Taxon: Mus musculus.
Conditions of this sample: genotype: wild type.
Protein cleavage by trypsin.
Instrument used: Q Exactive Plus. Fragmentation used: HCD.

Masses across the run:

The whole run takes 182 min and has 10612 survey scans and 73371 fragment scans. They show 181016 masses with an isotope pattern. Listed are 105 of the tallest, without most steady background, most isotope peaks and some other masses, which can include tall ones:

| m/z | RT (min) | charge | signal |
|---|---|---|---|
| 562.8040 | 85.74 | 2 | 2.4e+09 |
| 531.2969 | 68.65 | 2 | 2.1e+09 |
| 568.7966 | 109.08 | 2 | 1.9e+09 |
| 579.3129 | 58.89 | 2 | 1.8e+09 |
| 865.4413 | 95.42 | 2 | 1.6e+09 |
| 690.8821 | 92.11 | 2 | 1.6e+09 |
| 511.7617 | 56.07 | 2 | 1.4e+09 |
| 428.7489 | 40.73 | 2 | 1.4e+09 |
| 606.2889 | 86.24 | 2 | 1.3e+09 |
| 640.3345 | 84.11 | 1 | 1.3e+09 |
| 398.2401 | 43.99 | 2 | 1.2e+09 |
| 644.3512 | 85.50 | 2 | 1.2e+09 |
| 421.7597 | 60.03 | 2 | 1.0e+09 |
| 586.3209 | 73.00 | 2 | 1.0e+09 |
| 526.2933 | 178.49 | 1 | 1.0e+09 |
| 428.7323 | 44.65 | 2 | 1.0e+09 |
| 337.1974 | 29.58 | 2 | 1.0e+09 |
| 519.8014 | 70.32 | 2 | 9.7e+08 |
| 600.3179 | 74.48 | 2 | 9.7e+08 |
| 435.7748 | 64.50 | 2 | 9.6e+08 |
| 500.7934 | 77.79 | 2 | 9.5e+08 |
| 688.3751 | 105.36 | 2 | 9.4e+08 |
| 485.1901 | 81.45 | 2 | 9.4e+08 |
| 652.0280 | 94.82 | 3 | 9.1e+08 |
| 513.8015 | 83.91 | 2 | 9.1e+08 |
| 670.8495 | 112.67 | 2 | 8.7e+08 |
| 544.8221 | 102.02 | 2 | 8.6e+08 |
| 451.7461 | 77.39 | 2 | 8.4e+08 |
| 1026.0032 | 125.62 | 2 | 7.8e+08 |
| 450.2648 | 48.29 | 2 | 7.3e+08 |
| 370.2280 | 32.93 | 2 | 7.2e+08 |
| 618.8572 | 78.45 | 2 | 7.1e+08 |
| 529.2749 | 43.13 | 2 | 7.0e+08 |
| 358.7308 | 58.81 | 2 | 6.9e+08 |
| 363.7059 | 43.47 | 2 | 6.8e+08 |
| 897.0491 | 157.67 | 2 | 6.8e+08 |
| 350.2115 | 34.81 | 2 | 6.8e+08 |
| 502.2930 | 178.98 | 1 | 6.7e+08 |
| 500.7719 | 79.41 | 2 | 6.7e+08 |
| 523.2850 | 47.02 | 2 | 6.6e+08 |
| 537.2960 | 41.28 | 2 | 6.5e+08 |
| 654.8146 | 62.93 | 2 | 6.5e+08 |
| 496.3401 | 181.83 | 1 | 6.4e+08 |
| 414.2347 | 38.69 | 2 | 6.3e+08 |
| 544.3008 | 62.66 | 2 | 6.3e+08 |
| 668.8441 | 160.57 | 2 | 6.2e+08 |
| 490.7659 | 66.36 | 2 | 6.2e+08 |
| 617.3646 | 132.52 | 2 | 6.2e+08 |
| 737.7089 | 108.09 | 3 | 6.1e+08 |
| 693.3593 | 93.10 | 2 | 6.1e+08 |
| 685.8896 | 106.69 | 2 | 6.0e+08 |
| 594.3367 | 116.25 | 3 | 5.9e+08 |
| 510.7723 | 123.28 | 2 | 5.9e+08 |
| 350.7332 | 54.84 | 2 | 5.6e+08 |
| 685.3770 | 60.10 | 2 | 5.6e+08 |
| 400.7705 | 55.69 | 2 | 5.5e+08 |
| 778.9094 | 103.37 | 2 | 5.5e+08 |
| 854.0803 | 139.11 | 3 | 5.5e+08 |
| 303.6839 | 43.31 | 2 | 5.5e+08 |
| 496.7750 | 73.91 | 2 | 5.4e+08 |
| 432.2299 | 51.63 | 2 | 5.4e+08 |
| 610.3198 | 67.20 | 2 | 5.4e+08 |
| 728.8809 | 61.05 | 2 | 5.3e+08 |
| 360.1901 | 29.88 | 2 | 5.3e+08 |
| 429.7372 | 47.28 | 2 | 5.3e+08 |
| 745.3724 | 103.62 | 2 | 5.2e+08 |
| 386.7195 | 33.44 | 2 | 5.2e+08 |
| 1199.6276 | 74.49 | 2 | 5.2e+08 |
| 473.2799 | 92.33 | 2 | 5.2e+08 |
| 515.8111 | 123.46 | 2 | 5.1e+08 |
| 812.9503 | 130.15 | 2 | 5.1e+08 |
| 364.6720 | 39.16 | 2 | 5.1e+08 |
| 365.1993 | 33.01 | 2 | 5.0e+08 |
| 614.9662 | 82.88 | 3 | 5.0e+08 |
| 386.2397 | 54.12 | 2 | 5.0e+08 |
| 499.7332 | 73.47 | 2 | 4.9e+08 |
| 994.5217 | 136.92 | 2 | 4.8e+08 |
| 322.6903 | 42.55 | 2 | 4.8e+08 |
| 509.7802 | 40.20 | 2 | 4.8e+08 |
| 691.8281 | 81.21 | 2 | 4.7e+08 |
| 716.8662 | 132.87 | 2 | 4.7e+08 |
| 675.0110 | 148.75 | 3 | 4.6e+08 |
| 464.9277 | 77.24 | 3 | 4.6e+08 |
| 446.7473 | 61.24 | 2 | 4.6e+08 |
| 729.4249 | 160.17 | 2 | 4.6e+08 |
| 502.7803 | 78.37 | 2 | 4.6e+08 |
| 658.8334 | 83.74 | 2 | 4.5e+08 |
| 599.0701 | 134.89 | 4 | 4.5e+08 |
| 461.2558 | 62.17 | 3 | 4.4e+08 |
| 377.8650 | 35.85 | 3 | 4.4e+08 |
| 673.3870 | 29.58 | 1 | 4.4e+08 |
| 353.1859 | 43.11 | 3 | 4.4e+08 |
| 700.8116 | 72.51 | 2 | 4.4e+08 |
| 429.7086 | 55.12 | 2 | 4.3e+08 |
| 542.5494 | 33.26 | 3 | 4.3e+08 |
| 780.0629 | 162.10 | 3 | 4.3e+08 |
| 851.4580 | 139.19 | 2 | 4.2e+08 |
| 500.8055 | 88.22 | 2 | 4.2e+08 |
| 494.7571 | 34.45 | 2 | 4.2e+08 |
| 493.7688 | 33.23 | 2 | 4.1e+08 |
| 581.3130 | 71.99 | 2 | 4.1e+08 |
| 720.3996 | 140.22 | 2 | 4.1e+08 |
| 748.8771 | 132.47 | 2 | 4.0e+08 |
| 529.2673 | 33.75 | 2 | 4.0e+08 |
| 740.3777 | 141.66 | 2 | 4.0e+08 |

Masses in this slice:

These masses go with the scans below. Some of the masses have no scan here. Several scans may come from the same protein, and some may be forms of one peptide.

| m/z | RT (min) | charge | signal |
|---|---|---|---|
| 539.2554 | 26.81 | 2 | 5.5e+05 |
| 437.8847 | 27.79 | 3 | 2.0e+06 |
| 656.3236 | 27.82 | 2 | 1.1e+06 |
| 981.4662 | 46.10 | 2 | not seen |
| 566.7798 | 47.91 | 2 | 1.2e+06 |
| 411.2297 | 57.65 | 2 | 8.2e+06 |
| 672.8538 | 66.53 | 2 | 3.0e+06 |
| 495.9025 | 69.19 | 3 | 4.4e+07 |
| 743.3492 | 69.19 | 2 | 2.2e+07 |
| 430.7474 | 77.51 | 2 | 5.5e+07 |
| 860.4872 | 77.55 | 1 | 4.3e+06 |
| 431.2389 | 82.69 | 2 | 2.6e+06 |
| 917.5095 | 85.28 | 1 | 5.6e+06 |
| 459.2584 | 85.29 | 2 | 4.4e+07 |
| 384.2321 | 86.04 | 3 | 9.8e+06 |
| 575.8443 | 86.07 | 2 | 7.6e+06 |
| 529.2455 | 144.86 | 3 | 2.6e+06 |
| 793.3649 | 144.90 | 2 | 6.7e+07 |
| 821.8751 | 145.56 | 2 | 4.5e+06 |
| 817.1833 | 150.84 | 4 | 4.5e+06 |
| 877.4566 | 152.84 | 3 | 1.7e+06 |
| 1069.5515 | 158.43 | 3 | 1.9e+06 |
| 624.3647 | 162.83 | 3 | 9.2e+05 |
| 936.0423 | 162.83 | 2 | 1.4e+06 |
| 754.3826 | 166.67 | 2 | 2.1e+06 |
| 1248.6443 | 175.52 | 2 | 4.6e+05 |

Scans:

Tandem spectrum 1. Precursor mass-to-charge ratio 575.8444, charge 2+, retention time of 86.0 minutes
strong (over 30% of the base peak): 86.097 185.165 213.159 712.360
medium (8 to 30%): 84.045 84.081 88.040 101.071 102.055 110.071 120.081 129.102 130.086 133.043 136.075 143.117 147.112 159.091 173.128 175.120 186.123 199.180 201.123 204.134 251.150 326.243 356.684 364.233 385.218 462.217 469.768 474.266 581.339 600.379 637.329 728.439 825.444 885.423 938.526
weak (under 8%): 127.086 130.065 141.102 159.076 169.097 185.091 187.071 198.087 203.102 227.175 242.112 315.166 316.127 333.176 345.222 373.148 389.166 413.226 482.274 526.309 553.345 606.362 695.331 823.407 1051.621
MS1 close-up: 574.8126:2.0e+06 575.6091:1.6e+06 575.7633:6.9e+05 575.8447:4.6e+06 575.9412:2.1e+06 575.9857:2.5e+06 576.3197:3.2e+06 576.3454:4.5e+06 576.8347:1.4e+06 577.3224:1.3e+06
ID: VLLLHLEEGK (0.99)
From: Unconventional myosin-Va (Myo5a, Q99104)
Interpreted peaks:
84.045	Imm-E-H2O
84.081	Imm-K-NH3
86.097	Imm-L/I
102.055	Imm-E
110.071	Imm-H
129.102	y1-H2O
130.086	y1-NH3
147.112	y1
159.076	internal-EG-CO
185.165	a2
186.123	y2-H2O
187.071	internal-EG
199.180	internal-LL-CO
204.134	y2
213.159	b2
227.175	internal-LL
251.150	internal-LH
315.166	y3-H2O
326.243	b3
333.176	y3
356.684	y6²⁺
364.233	internal-LLH
413.226	y7²⁺
462.217	y4
469.768	y8²⁺
526.309	y9²⁺
695.331	y6-NH3
712.360	y6
825.444	y7
938.526	y8
1051.621	y9
Probable co-eluting peptide: RVEPVC[+57.0215]SGLQAQILR, charge 3, m/z 575.99; its peaks: y1 175.120, b3 385.218, b4 482.274, b5 581.339, y5 600.379, y6 728.439, b8 885.423

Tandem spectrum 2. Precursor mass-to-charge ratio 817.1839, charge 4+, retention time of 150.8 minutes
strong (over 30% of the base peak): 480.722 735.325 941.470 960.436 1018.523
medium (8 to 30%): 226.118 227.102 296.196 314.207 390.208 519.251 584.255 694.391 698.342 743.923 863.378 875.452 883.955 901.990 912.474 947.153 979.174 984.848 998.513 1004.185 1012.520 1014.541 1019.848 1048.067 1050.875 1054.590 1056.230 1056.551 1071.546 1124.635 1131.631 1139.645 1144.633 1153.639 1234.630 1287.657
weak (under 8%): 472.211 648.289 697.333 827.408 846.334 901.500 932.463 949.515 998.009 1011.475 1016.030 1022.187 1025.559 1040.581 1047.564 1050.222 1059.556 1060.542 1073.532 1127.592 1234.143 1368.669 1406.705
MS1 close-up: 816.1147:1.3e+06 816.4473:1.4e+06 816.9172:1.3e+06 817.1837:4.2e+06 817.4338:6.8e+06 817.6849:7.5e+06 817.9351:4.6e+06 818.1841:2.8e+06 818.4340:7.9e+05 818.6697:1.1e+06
ID: VLTLSERPLDFLDLERPLPTPQSEEQSR (0.99)
From: a variant or close relative of Mitochondrial fission factor (Mff, Q6PCP5)
Interpreted peaks:
226.118	internal-PQ
296.196	b3-H2O
314.207	b3
390.208	y3
472.211	y8-NH3²⁺
480.722	y8²⁺
519.251	y4
648.289	y5
735.325	y6
827.408	y14²⁺
863.378	y7
875.452	y15-NH3²⁺
883.955	y15²⁺
932.463	y16-H2O²⁺
941.470	y16²⁺
947.153	y24³⁺
949.515	b16²⁺
960.436	y8
984.848	y25³⁺
998.009	y17²⁺
998.513	y17²⁺ isotope
1018.523	y26³⁺
1054.590	b18²⁺
1056.230	y27³⁺
1071.546	y18²⁺
1124.635	b10
1144.633	b20-H2O²⁺
1153.639	b20²⁺
1234.143	y21²⁺
1368.669	y12

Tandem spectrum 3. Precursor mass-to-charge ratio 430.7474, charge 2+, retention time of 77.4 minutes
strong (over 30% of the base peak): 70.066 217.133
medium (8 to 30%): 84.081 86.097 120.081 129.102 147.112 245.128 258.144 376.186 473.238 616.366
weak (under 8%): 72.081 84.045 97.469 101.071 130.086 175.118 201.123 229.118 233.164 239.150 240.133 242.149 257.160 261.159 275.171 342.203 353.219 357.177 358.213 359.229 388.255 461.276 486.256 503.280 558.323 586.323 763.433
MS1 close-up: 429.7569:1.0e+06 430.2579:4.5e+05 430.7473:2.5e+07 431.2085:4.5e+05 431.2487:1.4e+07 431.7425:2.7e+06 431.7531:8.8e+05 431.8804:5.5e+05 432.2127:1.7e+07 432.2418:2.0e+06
ID: PFLDIQK (0.99)
From: NADH dehydrogenase [ubiquinone] iron-sulfur protein 5 (Ndufs5, Q99LY9)
Interpreted peaks:
70.066	Imm-P
84.045	Imm-Q-NH3
84.081	Imm-K-NH3
86.097	Imm-L/I
101.071	Imm-Q
120.081	Imm-F
129.102	y1-H2O
130.086	y1-NH3
147.112	y1
201.123	internal-LD-CO
217.133	a2
229.118	internal-LD
233.164	internal-FL-CO
242.149	internal-IQ
245.128	b2
257.160	y2-H2O
258.144	y2-NH3
261.159	internal-FL
275.171	y2
342.203	internal-LDI
357.177	internal-DIQ
358.213	b3
376.186	internal-FLD
388.255	y3
473.238	b4
486.256	y4-NH3
503.280	y4
586.323	b5
616.366	y5
763.433	y6

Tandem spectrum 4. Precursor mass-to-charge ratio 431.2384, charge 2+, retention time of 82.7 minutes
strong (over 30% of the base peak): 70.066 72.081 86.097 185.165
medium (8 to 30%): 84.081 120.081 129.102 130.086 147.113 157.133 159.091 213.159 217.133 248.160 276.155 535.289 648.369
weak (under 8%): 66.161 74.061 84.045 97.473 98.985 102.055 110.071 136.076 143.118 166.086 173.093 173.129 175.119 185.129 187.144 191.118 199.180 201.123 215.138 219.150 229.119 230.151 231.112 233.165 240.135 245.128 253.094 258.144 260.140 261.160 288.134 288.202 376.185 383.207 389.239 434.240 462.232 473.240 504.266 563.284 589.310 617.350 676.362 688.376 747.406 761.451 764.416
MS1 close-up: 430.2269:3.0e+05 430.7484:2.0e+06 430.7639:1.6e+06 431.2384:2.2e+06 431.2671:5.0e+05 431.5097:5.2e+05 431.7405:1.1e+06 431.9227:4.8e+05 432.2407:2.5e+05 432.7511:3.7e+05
Compared with scan 3, the neutral mass is about 0.98 Da heavier. Recurring here: that scan's b2, b4 and y1. Moved by the same mass: scan 3's y2 to 276.155, y3 to 389.239, y4 to 504.266, y5 to 617.350, y6 to 764.416.
ID: PFLDIQ[+0.9840]K (0.95)
From: NADH dehydrogenase [ubiquinone] iron-sulfur protein 5 (Ndufs5, Q99LY9)
Interpreted peaks:
70.066	Imm-P
84.081	Imm-K-NH3
86.097	Imm-L/I
120.081	Imm-F
129.102	y1-H2O
130.086	y1-NH3
147.113	y1
201.123	internal-LD-CO
217.133	a2
229.119	internal-LD
233.165	internal-FL-CO
245.128	b2
258.144	y2-H2O
261.160	internal-FL
276.155	y2
376.185	internal-FLD
389.239	y3
473.240	b4
504.266	y4
617.350	y5
764.416	y6

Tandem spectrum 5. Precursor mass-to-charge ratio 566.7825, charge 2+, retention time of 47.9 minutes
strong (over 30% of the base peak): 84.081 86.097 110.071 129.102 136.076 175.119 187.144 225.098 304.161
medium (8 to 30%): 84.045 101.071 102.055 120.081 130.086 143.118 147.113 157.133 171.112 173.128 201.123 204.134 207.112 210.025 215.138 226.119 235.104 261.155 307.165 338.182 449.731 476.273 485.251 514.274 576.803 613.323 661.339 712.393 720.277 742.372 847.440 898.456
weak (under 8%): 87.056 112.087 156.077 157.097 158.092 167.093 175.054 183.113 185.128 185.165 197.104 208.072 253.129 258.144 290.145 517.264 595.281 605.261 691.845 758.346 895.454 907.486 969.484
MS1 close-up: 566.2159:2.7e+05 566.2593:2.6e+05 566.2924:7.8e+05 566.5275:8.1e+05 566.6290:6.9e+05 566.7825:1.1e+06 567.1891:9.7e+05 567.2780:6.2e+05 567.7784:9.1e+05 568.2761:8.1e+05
ID: YAGEVHGMIR (0.99)
From: Phosphatidylinositol 4-kinase alpha (Pi4ka, E9Q3L2)
Interpreted peaks:
84.045	Imm-E-H2O
86.097	Imm-L/I
102.055	Imm-E
110.071	Imm-H
112.087	Imm-R-NH3
136.076	Imm-Y
158.092	y1-NH3
175.119	y1
207.112	a2
235.104	b2
307.165	y5²⁺
449.731	y8²⁺
485.251	y9²⁺
613.323	y5
712.393	y6
898.456	y8
969.484	y9

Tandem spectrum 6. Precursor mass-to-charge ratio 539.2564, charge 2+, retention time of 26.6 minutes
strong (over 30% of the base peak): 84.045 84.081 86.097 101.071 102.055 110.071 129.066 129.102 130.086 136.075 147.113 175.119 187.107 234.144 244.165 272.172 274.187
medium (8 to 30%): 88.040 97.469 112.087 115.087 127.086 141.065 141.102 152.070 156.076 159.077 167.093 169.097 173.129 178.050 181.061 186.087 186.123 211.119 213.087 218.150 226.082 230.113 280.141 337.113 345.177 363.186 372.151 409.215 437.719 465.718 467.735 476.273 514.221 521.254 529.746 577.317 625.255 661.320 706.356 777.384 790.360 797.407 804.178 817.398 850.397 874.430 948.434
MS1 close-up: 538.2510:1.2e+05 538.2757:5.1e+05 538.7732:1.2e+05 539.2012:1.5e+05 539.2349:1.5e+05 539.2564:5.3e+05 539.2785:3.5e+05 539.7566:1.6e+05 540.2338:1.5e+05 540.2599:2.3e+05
ID: ENQETLESK (0.99)
From: STE20-like serine/threonine-protein kinase (Slk, O54988)
Interpreted peaks:
84.045	Imm-E-H2O
84.081	Imm-K-NH3
86.097	Imm-L/I
101.071	Imm-Q
102.055	a1
129.102	y1-H2O
130.086	y1-NH3
147.113	y1
226.082	b2-H2O
234.144	y2
345.177	y3-H2O
363.186	y3
372.151	b3
476.273	y4
577.317	y5
706.356	y6
817.398	y7-NH3

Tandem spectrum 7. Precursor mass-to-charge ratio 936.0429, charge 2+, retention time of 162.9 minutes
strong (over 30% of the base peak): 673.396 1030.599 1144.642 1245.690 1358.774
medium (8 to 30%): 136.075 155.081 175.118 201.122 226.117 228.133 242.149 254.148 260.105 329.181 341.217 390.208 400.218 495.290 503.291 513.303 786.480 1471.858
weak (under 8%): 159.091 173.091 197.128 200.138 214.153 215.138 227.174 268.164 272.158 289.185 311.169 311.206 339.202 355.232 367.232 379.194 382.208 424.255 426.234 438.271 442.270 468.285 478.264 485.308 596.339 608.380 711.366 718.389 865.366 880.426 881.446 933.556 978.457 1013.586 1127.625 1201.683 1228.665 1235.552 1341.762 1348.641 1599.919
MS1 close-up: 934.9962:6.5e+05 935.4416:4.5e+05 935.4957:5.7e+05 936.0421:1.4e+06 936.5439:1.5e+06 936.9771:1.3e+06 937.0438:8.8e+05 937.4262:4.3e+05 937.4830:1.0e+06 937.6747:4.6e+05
ID: ATVQLLTNPFIGLLTNR (0.99)
From: Synaptic vesicular amine transporter (Slc18a2, Q8BRU6)
Interpreted peaks:
155.081	b2-H2O
173.091	b2
175.118	y1
197.128	internal-LT-H2O
200.138	internal-VQ-CO
201.122	internal-TV
214.153	internal-QL-CO
215.138	internal-LT
227.174	internal-LL
228.133	internal-VQ
242.149	internal-QL
254.148	b3-H2O
272.158	b3
311.169	internal-TVQ-H2O
329.181	internal-TVQ
341.217	internal-VQL
355.232	internal-QLL
382.208	b4-H2O
390.208	y3
400.218	b4
426.234	internal-LTNP
485.308	a5
495.290	b5-H2O
503.291	y4
513.303	b5
608.380	b6-H2O
673.396	y6
786.480	y7
933.556	y8
1030.599	y9
1127.625	y10-NH3
1144.642	y10
1228.665	y11-NH3
1245.690	y11
1358.774	y12
1471.858	y13
1599.919	y14

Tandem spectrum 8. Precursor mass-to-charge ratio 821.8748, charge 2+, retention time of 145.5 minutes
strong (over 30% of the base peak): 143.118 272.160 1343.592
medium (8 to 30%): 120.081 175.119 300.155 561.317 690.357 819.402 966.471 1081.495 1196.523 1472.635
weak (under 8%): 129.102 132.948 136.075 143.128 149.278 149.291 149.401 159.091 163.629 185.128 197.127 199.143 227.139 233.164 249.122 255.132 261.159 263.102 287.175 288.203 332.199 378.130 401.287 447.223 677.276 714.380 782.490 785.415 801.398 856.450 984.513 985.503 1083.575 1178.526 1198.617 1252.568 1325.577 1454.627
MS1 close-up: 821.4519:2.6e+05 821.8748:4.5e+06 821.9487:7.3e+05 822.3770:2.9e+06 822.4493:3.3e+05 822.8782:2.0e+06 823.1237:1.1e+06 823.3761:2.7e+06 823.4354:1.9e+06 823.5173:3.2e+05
ID: [+57.0215]-IEFDDFEEC[+57.0215]LLR (0.75)
From: NADH dehydrogenase [ubiquinone] iron-sulfur protein 5 (Ndufs5, Q99LY9), if the peptide is right
Interpreted peaks:
120.081	Imm-F
143.118	a1
175.119	y1
263.102	internal-FD
272.160	a2
288.203	y2
300.155	b2
378.130	internal-FDD
401.287	y3
447.223	b3
561.317	y4
677.276	b5
690.357	y5
801.398	y6-H2O
819.402	y6
966.471	y7
1081.495	y8
1196.523	y9
1325.577	y10-H2O
1343.592	y10
1454.627	y11-H2O
1472.635	y11

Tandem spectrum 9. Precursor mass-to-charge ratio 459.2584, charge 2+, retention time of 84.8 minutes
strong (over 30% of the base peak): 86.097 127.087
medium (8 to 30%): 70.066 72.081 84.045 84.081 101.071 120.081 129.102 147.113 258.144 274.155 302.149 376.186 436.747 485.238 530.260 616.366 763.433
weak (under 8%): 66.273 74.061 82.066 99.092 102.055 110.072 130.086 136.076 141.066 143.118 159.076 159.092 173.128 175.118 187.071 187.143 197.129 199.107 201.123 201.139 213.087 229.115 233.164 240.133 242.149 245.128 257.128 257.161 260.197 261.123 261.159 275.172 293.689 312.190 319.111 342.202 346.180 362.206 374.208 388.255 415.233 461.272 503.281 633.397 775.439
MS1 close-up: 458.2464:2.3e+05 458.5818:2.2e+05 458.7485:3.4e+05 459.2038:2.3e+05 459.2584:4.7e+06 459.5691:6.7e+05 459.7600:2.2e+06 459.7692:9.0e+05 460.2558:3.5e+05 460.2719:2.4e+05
Relative to scan 3, this peptide measures about 57.02 Da heavier. The peaks in common include scan 3's y1, y2, y3, y4, y5 and y6. Moved by the same mass: that scan's b2 to 302.149, b3 to 415.233, b4 to 530.260.
ID: [+57.0215]-PFLDIQK (0.90)
From: NADH dehydrogenase [ubiquinone] iron-sulfur protein 5 (Ndufs5, Q99LY9)
Interpreted peaks:
70.066	Imm-P
84.045	Imm-Q-NH3
84.081	Imm-K-NH3
86.097	Imm-L/I
101.071	Imm-Q
120.081	Imm-F
127.087	a1
129.102	y1-H2O
130.086	y1-NH3
147.113	y1
233.164	internal-FL-CO
242.149	internal-IQ
257.161	y2-H2O
258.144	y2-NH3
261.159	internal-FL
274.155	a2
275.172	y2
302.149	b2
342.202	internal-LDI
376.186	internal-FLD
388.255	y3
415.233	b3
503.281	y4
530.260	b4
616.366	y5
763.433	y6

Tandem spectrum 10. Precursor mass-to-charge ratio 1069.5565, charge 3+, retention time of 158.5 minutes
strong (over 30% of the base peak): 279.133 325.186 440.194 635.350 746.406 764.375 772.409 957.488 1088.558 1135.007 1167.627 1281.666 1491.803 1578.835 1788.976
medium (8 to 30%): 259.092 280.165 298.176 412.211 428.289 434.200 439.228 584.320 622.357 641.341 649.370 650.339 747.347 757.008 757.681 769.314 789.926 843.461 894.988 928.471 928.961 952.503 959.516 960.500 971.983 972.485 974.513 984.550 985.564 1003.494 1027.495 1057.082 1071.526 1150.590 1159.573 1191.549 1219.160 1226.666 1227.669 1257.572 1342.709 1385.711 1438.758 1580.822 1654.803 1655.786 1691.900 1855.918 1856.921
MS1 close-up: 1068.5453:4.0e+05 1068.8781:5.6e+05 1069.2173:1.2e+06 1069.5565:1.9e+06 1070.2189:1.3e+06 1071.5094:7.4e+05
ID: EEAPPMNPLNPLNPLSPLNPLNAHPSLYR with an M+1 precursor (0.99)
From: Voltage-dependent R-type calcium channel subunit alpha-1E (Cacna1e, Q61290)
Interpreted peaks:
259.092	b2
280.165	internal-PLS-H2O
298.176	internal-PLS
325.186	internal-NPL
439.228	internal-NPLN
440.194	internal-PPMN
584.320	y10²⁺
622.357	internal-PLNPLS
635.350	y5
641.341	y11²⁺
649.370	internal-PLNPLN
746.406	y13²⁺
769.314	b7
772.409	y6
789.926	y14²⁺
894.988	y16²⁺
957.488	y8
959.516	y26³⁺
1057.082	y19²⁺
1150.590	y10-NH3
1167.627	y10
1219.160	y22²⁺
1281.666	y11
1438.758	y26²⁺
1491.803	y13
1578.835	y14
1691.900	y15
1788.976	y16

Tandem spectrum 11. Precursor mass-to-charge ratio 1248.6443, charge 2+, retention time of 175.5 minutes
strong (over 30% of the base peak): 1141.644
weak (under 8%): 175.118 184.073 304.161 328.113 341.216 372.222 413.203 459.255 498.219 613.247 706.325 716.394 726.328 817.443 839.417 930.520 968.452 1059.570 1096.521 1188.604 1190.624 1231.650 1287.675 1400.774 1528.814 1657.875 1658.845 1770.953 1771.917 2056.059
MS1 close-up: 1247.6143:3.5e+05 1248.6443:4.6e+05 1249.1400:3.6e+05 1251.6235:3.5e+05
ID: DPDIGDLLEQLVEEITGSLSGPAK (0.99)
From: Phosphatidylinositol 4-kinase alpha (Pi4ka, E9Q3L2)
Interpreted peaks:
328.113	b3
341.216	internal-QLV
372.222	y4
459.255	y5
498.219	b5
613.247	b6
716.394	y8
726.328	b7
817.443	y9
839.417	b8
930.520	y10
968.452	b9
1059.570	y11
1096.521	b10
1188.604	y12
1287.675	y13
1400.774	y14
1528.814	y15
1657.875	y16
1770.953	y17
2056.059	y20

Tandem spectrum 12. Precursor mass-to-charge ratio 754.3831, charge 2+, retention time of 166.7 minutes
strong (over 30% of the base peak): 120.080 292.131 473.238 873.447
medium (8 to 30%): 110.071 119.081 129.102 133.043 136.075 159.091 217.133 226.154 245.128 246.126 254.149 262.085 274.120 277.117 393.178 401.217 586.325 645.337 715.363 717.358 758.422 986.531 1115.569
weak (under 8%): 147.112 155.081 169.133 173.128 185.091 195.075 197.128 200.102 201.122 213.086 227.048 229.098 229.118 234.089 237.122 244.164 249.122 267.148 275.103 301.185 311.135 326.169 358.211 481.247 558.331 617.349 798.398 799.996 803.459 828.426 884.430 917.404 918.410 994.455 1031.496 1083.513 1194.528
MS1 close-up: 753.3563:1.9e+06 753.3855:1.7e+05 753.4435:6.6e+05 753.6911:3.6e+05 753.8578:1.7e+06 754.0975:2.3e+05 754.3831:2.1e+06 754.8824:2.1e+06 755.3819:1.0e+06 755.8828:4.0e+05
ID: [+57.0215]-VPFPFLDIETC[+57.0215]I (0.70)
From: Isoform Glt-1B of Excitatory amino acid transporter 2 (Slc1a2, P43006-3), if the peptide is right
Interpreted peaks:
120.080	Imm-F
129.102	a1
133.043	Imm-C(cam)
201.122	internal-LD-CO
217.133	internal-PF-CO
226.154	a2
229.118	internal-LD
234.089	internal-TC[+57.0215]-CO
245.128	internal-PF
254.149	b2
262.085	internal-TC[+57.0215]
274.120	y2-H2O
292.131	y2
358.211	internal-PFL
393.178	y3
401.217	b3
473.238	internal-PFLD
586.325	internal-PFLDI
645.337	b5
715.363	internal-PFLDIE
717.358	internal-PFPFLD
758.422	b6
873.447	b7
986.531	b8
1115.569	b9

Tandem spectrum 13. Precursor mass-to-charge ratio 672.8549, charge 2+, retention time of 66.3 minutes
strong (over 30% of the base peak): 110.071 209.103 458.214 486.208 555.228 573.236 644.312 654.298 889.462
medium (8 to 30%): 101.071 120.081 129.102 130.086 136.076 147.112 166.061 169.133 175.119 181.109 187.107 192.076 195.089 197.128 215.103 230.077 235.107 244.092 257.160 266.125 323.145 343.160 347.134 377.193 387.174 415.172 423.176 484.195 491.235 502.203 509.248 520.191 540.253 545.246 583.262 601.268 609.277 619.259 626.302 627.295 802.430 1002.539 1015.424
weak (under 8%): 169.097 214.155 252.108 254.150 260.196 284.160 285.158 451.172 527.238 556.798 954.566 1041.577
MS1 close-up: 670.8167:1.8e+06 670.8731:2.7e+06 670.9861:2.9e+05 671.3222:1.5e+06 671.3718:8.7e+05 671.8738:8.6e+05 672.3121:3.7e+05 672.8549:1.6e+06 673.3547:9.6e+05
ID: VDQLSGEQEVLK (0.90)
From: C-Jun-amino-terminal kinase-interacting protein 3 (Mapk8ip3, Q9ESN9)
Interpreted peaks:
101.071	Imm-Q
129.102	y1-H2O
130.086	y1-NH3
147.112	y1
187.107	a2
215.103	b2
260.196	y2
343.160	b3
556.798	y10-H2O²⁺
802.430	y7
889.462	y8
1002.539	y9

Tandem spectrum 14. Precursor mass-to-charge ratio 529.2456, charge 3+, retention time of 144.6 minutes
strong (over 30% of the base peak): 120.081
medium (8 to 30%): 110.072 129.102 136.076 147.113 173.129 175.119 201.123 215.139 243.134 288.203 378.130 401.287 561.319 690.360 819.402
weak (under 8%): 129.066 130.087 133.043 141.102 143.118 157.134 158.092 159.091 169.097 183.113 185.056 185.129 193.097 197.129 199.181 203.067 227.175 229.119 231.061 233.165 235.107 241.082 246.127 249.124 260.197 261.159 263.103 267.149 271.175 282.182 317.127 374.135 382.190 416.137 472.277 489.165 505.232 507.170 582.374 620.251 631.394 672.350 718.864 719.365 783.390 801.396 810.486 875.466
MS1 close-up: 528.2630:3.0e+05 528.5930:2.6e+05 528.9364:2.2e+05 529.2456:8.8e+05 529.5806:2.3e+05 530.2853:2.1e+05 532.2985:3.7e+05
ID: IEFDDFEEC[+57.0215]LLR (0.99)
From: NADH dehydrogenase [ubiquinone] iron-sulfur protein 5 (Ndufs5, Q99LY9)
Interpreted peaks:
120.081	Imm-F
133.043	Imm-C(cam)
158.092	y1-NH3
175.119	y1
199.181	internal-LL-CO
203.067	internal-DD-CO
215.139	a2
227.175	internal-LL
231.061	internal-DD
235.107	internal-FD-CO
243.134	b2
263.103	internal-FD
271.175	y2-NH3
288.203	y2
378.130	internal-FDD
401.287	y3
505.232	b4
507.170	internal-EFDD
561.319	y4
620.251	b5
672.350	y5-H2O
690.360	y5
801.396	y6-H2O
819.402	y6

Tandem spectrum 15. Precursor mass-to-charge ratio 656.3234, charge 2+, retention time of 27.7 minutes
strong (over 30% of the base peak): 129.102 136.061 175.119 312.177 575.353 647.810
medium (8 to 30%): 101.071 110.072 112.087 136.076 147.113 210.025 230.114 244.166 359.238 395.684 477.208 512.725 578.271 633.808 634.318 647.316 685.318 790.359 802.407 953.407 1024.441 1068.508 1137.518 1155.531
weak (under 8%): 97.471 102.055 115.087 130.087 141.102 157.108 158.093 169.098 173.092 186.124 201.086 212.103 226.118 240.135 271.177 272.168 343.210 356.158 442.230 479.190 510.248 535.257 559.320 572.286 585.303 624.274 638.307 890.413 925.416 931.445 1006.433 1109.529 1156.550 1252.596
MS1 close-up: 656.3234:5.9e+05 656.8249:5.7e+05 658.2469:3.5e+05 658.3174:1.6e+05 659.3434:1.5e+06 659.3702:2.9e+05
ID: RSHENEAEALR (0.99)
From: Unconventional myosin-Va (Myo5a, Q99104)
Interpreted peaks:
102.055	Imm-E
110.072	Imm-H
112.087	Imm-R-NH3
157.108	y1-H2O
158.093	y1-NH3
173.092	internal-EA-CO
175.119	y1
201.086	internal-EA
271.177	y2-NH3
359.238	y3
477.208	b8²⁺
510.248	b4
512.725	b9²⁺
559.320	y5
578.271	y10²⁺
624.274	b5
647.316	prec-H2O²⁺
647.810	prec-NH3²⁺
802.407	y7
925.416	a8
931.445	y8
953.407	b8
1006.433	b9-H2O
1024.441	b9
1068.508	y9
1109.529	a10
1137.518	b10
1155.531	y10

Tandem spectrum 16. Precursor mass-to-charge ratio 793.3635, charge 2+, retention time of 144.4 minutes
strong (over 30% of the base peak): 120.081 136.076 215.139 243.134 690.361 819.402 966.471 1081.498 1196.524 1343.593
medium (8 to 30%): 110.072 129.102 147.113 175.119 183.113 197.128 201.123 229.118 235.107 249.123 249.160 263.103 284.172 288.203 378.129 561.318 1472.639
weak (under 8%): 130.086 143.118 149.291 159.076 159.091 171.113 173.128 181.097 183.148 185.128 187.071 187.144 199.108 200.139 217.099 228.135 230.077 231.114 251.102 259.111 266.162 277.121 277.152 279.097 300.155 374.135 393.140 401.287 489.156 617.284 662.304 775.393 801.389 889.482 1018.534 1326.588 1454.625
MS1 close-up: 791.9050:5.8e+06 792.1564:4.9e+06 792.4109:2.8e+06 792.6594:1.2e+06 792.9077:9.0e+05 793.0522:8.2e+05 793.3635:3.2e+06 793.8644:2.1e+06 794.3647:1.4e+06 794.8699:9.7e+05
The same neutral mass as scan 14, in a different charge state and at about the same time. The peaks in common include scan 14's b2, y1, y2, y3, y4, y5 and y6.
ID: IEFDDFEEC[+57.0215]LLR (0.99)
From: NADH dehydrogenase [ubiquinone] iron-sulfur protein 5 (Ndufs5, Q99LY9)
Interpreted peaks:
120.081	Imm-F
175.119	y1
215.139	a2
235.107	internal-FD-CO
243.134	b2
263.103	internal-FD
288.203	y2
378.129	internal-FDD
401.287	y3
561.318	y4
690.361	y5
801.389	y6-H2O
819.402	y6
966.471	y7
1081.498	y8
1196.524	y9
1343.593	y10
1454.625	y11-H2O
1472.639	y11

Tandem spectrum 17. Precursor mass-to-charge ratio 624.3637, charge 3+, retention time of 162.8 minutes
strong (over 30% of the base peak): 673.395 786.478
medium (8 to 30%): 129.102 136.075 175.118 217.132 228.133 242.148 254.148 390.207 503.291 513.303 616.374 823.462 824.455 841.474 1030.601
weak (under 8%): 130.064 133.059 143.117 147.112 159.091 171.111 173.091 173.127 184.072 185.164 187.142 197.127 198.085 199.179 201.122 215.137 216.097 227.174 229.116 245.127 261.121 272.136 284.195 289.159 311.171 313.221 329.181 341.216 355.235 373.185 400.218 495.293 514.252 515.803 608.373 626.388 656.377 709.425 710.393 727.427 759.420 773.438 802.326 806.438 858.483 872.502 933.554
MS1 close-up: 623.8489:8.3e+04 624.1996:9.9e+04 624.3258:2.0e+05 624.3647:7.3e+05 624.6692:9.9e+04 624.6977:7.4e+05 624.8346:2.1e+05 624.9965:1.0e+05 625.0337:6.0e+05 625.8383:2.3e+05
Same neutral mass as scan 7, at another charge and at about the same time. The peaks in common include scan 7's b5, y1, y3, y4, y6, y7, y8 and y9.
ID: ATVQLLTNPFIGLLTNR (0.99)
From: Synaptic vesicular amine transporter (Slc18a2, Q8BRU6)
Interpreted peaks:
143.117	internal-IG-CO
171.111	internal-IG
173.091	b2
173.127	internal-TV-CO
175.118	y1
187.142	internal-LT-CO
197.127	internal-LT-H2O
198.085	internal-TN-H2O
199.179	internal-LL-CO
201.122	internal-TV
215.137	internal-LT
216.097	internal-TN
217.132	internal-PF-CO
227.174	internal-LL
228.133	internal-VQ
242.148	internal-QL
245.127	internal-PF
254.148	b3-H2O
272.136	y2-NH3
284.195	internal-IGL
289.159	y2
311.171	internal-TVQ-H2O
329.181	internal-TVQ
341.216	internal-VQL
355.235	internal-QLL
373.185	y3-NH3
390.207	y3
400.218	b4
495.293	b5-H2O
503.291	y4
513.303	b5
515.803	y9²⁺
608.373	b6-H2O
616.374	y5
626.388	b6
673.395	y6
709.425	b7-H2O
727.427	b7
786.478	y7
823.462	b8-H2O
824.455	b8-NH3
841.474	b8
933.554	y8
1030.601	y9

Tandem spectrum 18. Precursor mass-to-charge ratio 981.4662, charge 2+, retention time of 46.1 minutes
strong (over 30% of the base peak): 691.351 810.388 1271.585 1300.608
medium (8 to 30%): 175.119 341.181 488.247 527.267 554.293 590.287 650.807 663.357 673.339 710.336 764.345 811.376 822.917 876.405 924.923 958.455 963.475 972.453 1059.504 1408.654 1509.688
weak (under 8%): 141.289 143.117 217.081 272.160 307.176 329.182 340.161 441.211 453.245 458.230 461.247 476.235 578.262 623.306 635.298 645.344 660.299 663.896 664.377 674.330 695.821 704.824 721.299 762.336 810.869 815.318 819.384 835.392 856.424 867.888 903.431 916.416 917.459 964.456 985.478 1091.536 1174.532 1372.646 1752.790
ID: LPNQTHPDTPVGDESQAR (0.99)
From: Serine--tRNA ligase, mitochondrial (Sars2, Q9JJL8)
Interpreted peaks:
175.119	y1
217.081	internal-DT
307.176	b3-H2O
340.161	internal-PNQ
441.211	internal-PNQT
453.245	b4
461.247	y4
554.293	b5
590.287	y5
663.357	a6
673.339	b6-H2O
674.330	b6-NH3
691.351	b6
695.821	y13-H2O²⁺
704.824	y13²⁺
762.336	y7
810.869	y15-NH3²⁺
811.376	y15-NH3²⁺ isotope
819.384	y15²⁺
867.888	y16-NH3²⁺
876.405	y16²⁺
903.431	b8
916.416	y17-NH3²⁺
924.923	y17²⁺
958.455	y9
972.453	prec-H2O²⁺
1059.504	y10
1174.532	y11
1271.585	y12
1372.646	b13
1408.654	y13
1509.688	y14

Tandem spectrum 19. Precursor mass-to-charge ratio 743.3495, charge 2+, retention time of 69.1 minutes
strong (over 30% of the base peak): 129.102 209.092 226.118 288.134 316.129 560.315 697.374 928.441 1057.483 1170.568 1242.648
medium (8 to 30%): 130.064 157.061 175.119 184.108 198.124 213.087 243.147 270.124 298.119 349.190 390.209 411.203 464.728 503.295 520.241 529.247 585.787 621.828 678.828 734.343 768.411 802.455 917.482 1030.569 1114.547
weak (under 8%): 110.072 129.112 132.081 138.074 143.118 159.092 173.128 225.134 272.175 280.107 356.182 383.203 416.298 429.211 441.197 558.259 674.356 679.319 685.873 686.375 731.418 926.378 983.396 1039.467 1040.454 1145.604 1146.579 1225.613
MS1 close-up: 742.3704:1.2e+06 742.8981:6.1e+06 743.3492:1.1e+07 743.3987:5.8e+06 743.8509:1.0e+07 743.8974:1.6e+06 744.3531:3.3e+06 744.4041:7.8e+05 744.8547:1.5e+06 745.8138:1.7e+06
ID: EWIEC[+57.0215]AHGIGGTR (0.99)
From: NADH dehydrogenase [ubiquinone] iron-sulfur protein 5 (Ndufs5, Q99LY9)
Interpreted peaks:
110.072	Imm-H
129.112	Imm-R
159.092	Imm-W
175.119	y1
288.134	a2
298.119	b2-H2O
316.129	b2
349.190	y7²⁺
390.209	y4
411.203	b3-H2O
429.211	b3
464.728	y9²⁺
503.295	y5
520.241	y10-H2O²⁺
529.247	y10²⁺
558.259	b4
560.315	y6
585.787	y11²⁺
678.828	y12²⁺
697.374	y7
734.343	prec-H2O²⁺
768.411	y8
926.378	b7
928.441	y9
983.396	b8
1039.467	y10-H2O
1040.454	y10-NH3
1057.483	y10
1170.568	y11

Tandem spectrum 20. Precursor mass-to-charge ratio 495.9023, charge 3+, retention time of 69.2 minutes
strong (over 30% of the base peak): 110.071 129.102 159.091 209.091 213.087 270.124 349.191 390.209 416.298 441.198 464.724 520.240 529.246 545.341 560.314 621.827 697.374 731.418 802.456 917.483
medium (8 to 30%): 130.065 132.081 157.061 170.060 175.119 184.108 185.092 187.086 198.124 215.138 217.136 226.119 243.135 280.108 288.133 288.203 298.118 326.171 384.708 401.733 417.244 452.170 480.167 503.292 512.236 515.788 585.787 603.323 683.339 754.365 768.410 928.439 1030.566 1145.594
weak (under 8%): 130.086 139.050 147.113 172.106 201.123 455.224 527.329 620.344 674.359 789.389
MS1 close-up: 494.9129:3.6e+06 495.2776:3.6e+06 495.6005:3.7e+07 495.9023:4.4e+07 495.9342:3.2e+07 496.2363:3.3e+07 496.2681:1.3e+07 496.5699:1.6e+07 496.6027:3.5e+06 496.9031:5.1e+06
The same neutral mass as scan 19, in a different charge state and at about the same time. The peaks in common include scan 19's y6, y7, y7²⁺, y8, y9, y9²⁺, y10²⁺ and y11²⁺.
ID: EWIEC[+57.0215]AHGIGGTR (0.99)
From: NADH dehydrogenase [ubiquinone] iron-sulfur protein 5 (Ndufs5, Q99LY9)
Interpreted peaks:
110.071	Imm-H
159.091	Imm-W
175.119	y1
288.133	a2
298.118	b2-H2O
349.191	y7²⁺
384.708	y8²⁺
390.209	y4
464.724	y9²⁺
503.292	y5
520.240	y10-H2O²⁺
529.246	y10²⁺
560.314	y6
585.787	y11²⁺
697.374	y7
768.410	y8
928.439	y9

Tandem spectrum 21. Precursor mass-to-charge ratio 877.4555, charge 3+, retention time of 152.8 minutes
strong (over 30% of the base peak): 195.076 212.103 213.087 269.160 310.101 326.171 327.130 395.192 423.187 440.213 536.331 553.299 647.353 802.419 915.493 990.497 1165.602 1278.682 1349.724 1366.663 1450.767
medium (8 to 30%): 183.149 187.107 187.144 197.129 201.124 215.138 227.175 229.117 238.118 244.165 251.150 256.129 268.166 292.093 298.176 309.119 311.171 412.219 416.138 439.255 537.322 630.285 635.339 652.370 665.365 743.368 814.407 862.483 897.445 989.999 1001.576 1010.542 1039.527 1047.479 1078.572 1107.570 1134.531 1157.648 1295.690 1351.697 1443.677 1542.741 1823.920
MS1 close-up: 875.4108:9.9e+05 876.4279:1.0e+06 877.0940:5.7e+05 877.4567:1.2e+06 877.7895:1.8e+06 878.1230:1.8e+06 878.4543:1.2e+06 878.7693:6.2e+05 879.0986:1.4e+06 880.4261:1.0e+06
ID: NPDILVGENDLTALSYLHEPAVLH (0.99)
From: Unconventional myosin-Va (Myo5a, Q99104)
Interpreted peaks:
187.144	internal-LT-CO
195.076	b2-NH3
197.129	internal-LT-H2O
201.124	internal-LS
212.103	b2
213.087	internal-PD
215.138	internal-LT
227.175	internal-IL
229.117	internal-DI
251.150	y2-H2O
268.166	internal-PAV
269.160	y2
309.119	b3-H2O
310.101	b3-NH3
326.171	internal-PDI
327.130	b3
412.219	a4
416.138	internal-GEND
423.187	b4-NH3
439.255	internal-PDIL
440.213	b4
553.299	b5
635.339	b6-NH3
647.353	y6-H2O
652.370	b6
665.365	y6
802.419	y7
915.493	y8
989.999	y18²⁺
990.497	y18²⁺ isotope
1039.527	y19²⁺
1078.572	y9
1165.602	y10
1278.682	y11
1349.724	y12
1450.767	y13

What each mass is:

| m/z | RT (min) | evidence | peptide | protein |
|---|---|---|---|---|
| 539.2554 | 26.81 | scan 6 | ENQETLESK | Slk |
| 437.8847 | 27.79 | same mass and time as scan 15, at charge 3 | RSHENEAEALR | Myo5a |
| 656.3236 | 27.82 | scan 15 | RSHENEAEALR | Myo5a |
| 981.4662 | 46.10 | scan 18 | LPNQTHPDTPVGDESQAR | Sars2 |
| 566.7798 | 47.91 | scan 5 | YAGEVHGMIR | Pi4ka |
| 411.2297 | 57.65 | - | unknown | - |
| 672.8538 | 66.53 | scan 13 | VDQLSGEQEVLK | Mapk8ip3 |
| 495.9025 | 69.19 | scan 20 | EWIEC[+57.0215]AHGIGGTR | Ndufs5 |
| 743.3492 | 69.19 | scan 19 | EWIEC[+57.0215]AHGIGGTR | Ndufs5 |
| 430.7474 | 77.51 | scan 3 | PFLDIQK | Ndufs5 |
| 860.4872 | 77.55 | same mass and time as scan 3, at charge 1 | PFLDIQK | Ndufs5 |
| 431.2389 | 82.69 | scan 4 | PFLDIQ[+0.9840]K | Ndufs5 |
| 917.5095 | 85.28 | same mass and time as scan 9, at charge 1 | [+57.0215]-PFLDIQK | Ndufs5 |
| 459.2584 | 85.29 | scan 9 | [+57.0215]-PFLDIQK | Ndufs5 |
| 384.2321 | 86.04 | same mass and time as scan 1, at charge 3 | VLLLHLEEGK | Myo5a |
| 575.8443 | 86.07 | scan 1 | VLLLHLEEGK | Myo5a |
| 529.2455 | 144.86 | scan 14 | IEFDDFEEC[+57.0215]LLR | Ndufs5 |
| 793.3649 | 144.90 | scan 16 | IEFDDFEEC[+57.0215]LLR | Ndufs5 |
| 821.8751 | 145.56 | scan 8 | [+57.0215]-IEFDDFEEC[+57.0215]LLR (uncertain) | Ndufs5, if the peptide is right |
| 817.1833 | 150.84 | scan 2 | VLTLSERPLDFLDLERPLPTPQSEEQSR | a variant or close relative of Mff |
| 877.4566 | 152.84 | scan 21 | NPDILVGENDLTALSYLHEPAVLH | Myo5a |
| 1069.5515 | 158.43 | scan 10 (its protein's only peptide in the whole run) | EEAPPMNPLNPLNPLSPLNPLNAHPSLYR with an M+1 precursor | Cacna1e (rests on one peptide) |
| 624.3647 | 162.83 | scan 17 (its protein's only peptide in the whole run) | ATVQLLTNPFIGLLTNR | Slc18a2 (rests on one peptide) |
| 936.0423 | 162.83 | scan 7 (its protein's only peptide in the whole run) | ATVQLLTNPFIGLLTNR | Slc18a2 (rests on one peptide) |
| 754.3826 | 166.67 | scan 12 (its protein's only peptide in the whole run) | [+57.0215]-VPFPFLDIETC[+57.0215]I (uncertain) | Slc1a2, if the peptide is right (rests on one peptide) |
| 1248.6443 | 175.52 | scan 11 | DPDIGDLLEQLVEEITGSLSGPAK | Pi4ka |

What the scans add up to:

- Scans 1, 15 and 21: 3 peptides of Unconventional myosin-Va (Myo5a, Q99104). These scans cover residues 37-46, 64-87 and 1331-1341 of its 1853 residues.
- Scans 3, 4, 9, 14, 16, 19 and 20: 3 peptides of NADH dehydrogenase [ubiquinone] iron-sulfur protein 5 (Ndufs5, Q99LY9). These scans cover residues 2-8, 39-51 and 58-69 of its 106 residues. Scan 8 may belong here too.
- Scans 5 and 11: 2 peptides of Phosphatidylinositol 4-kinase alpha (Pi4ka, E9Q3L2). These scans cover residues 1152-1161 and 1708-1731 of its 2105 residues.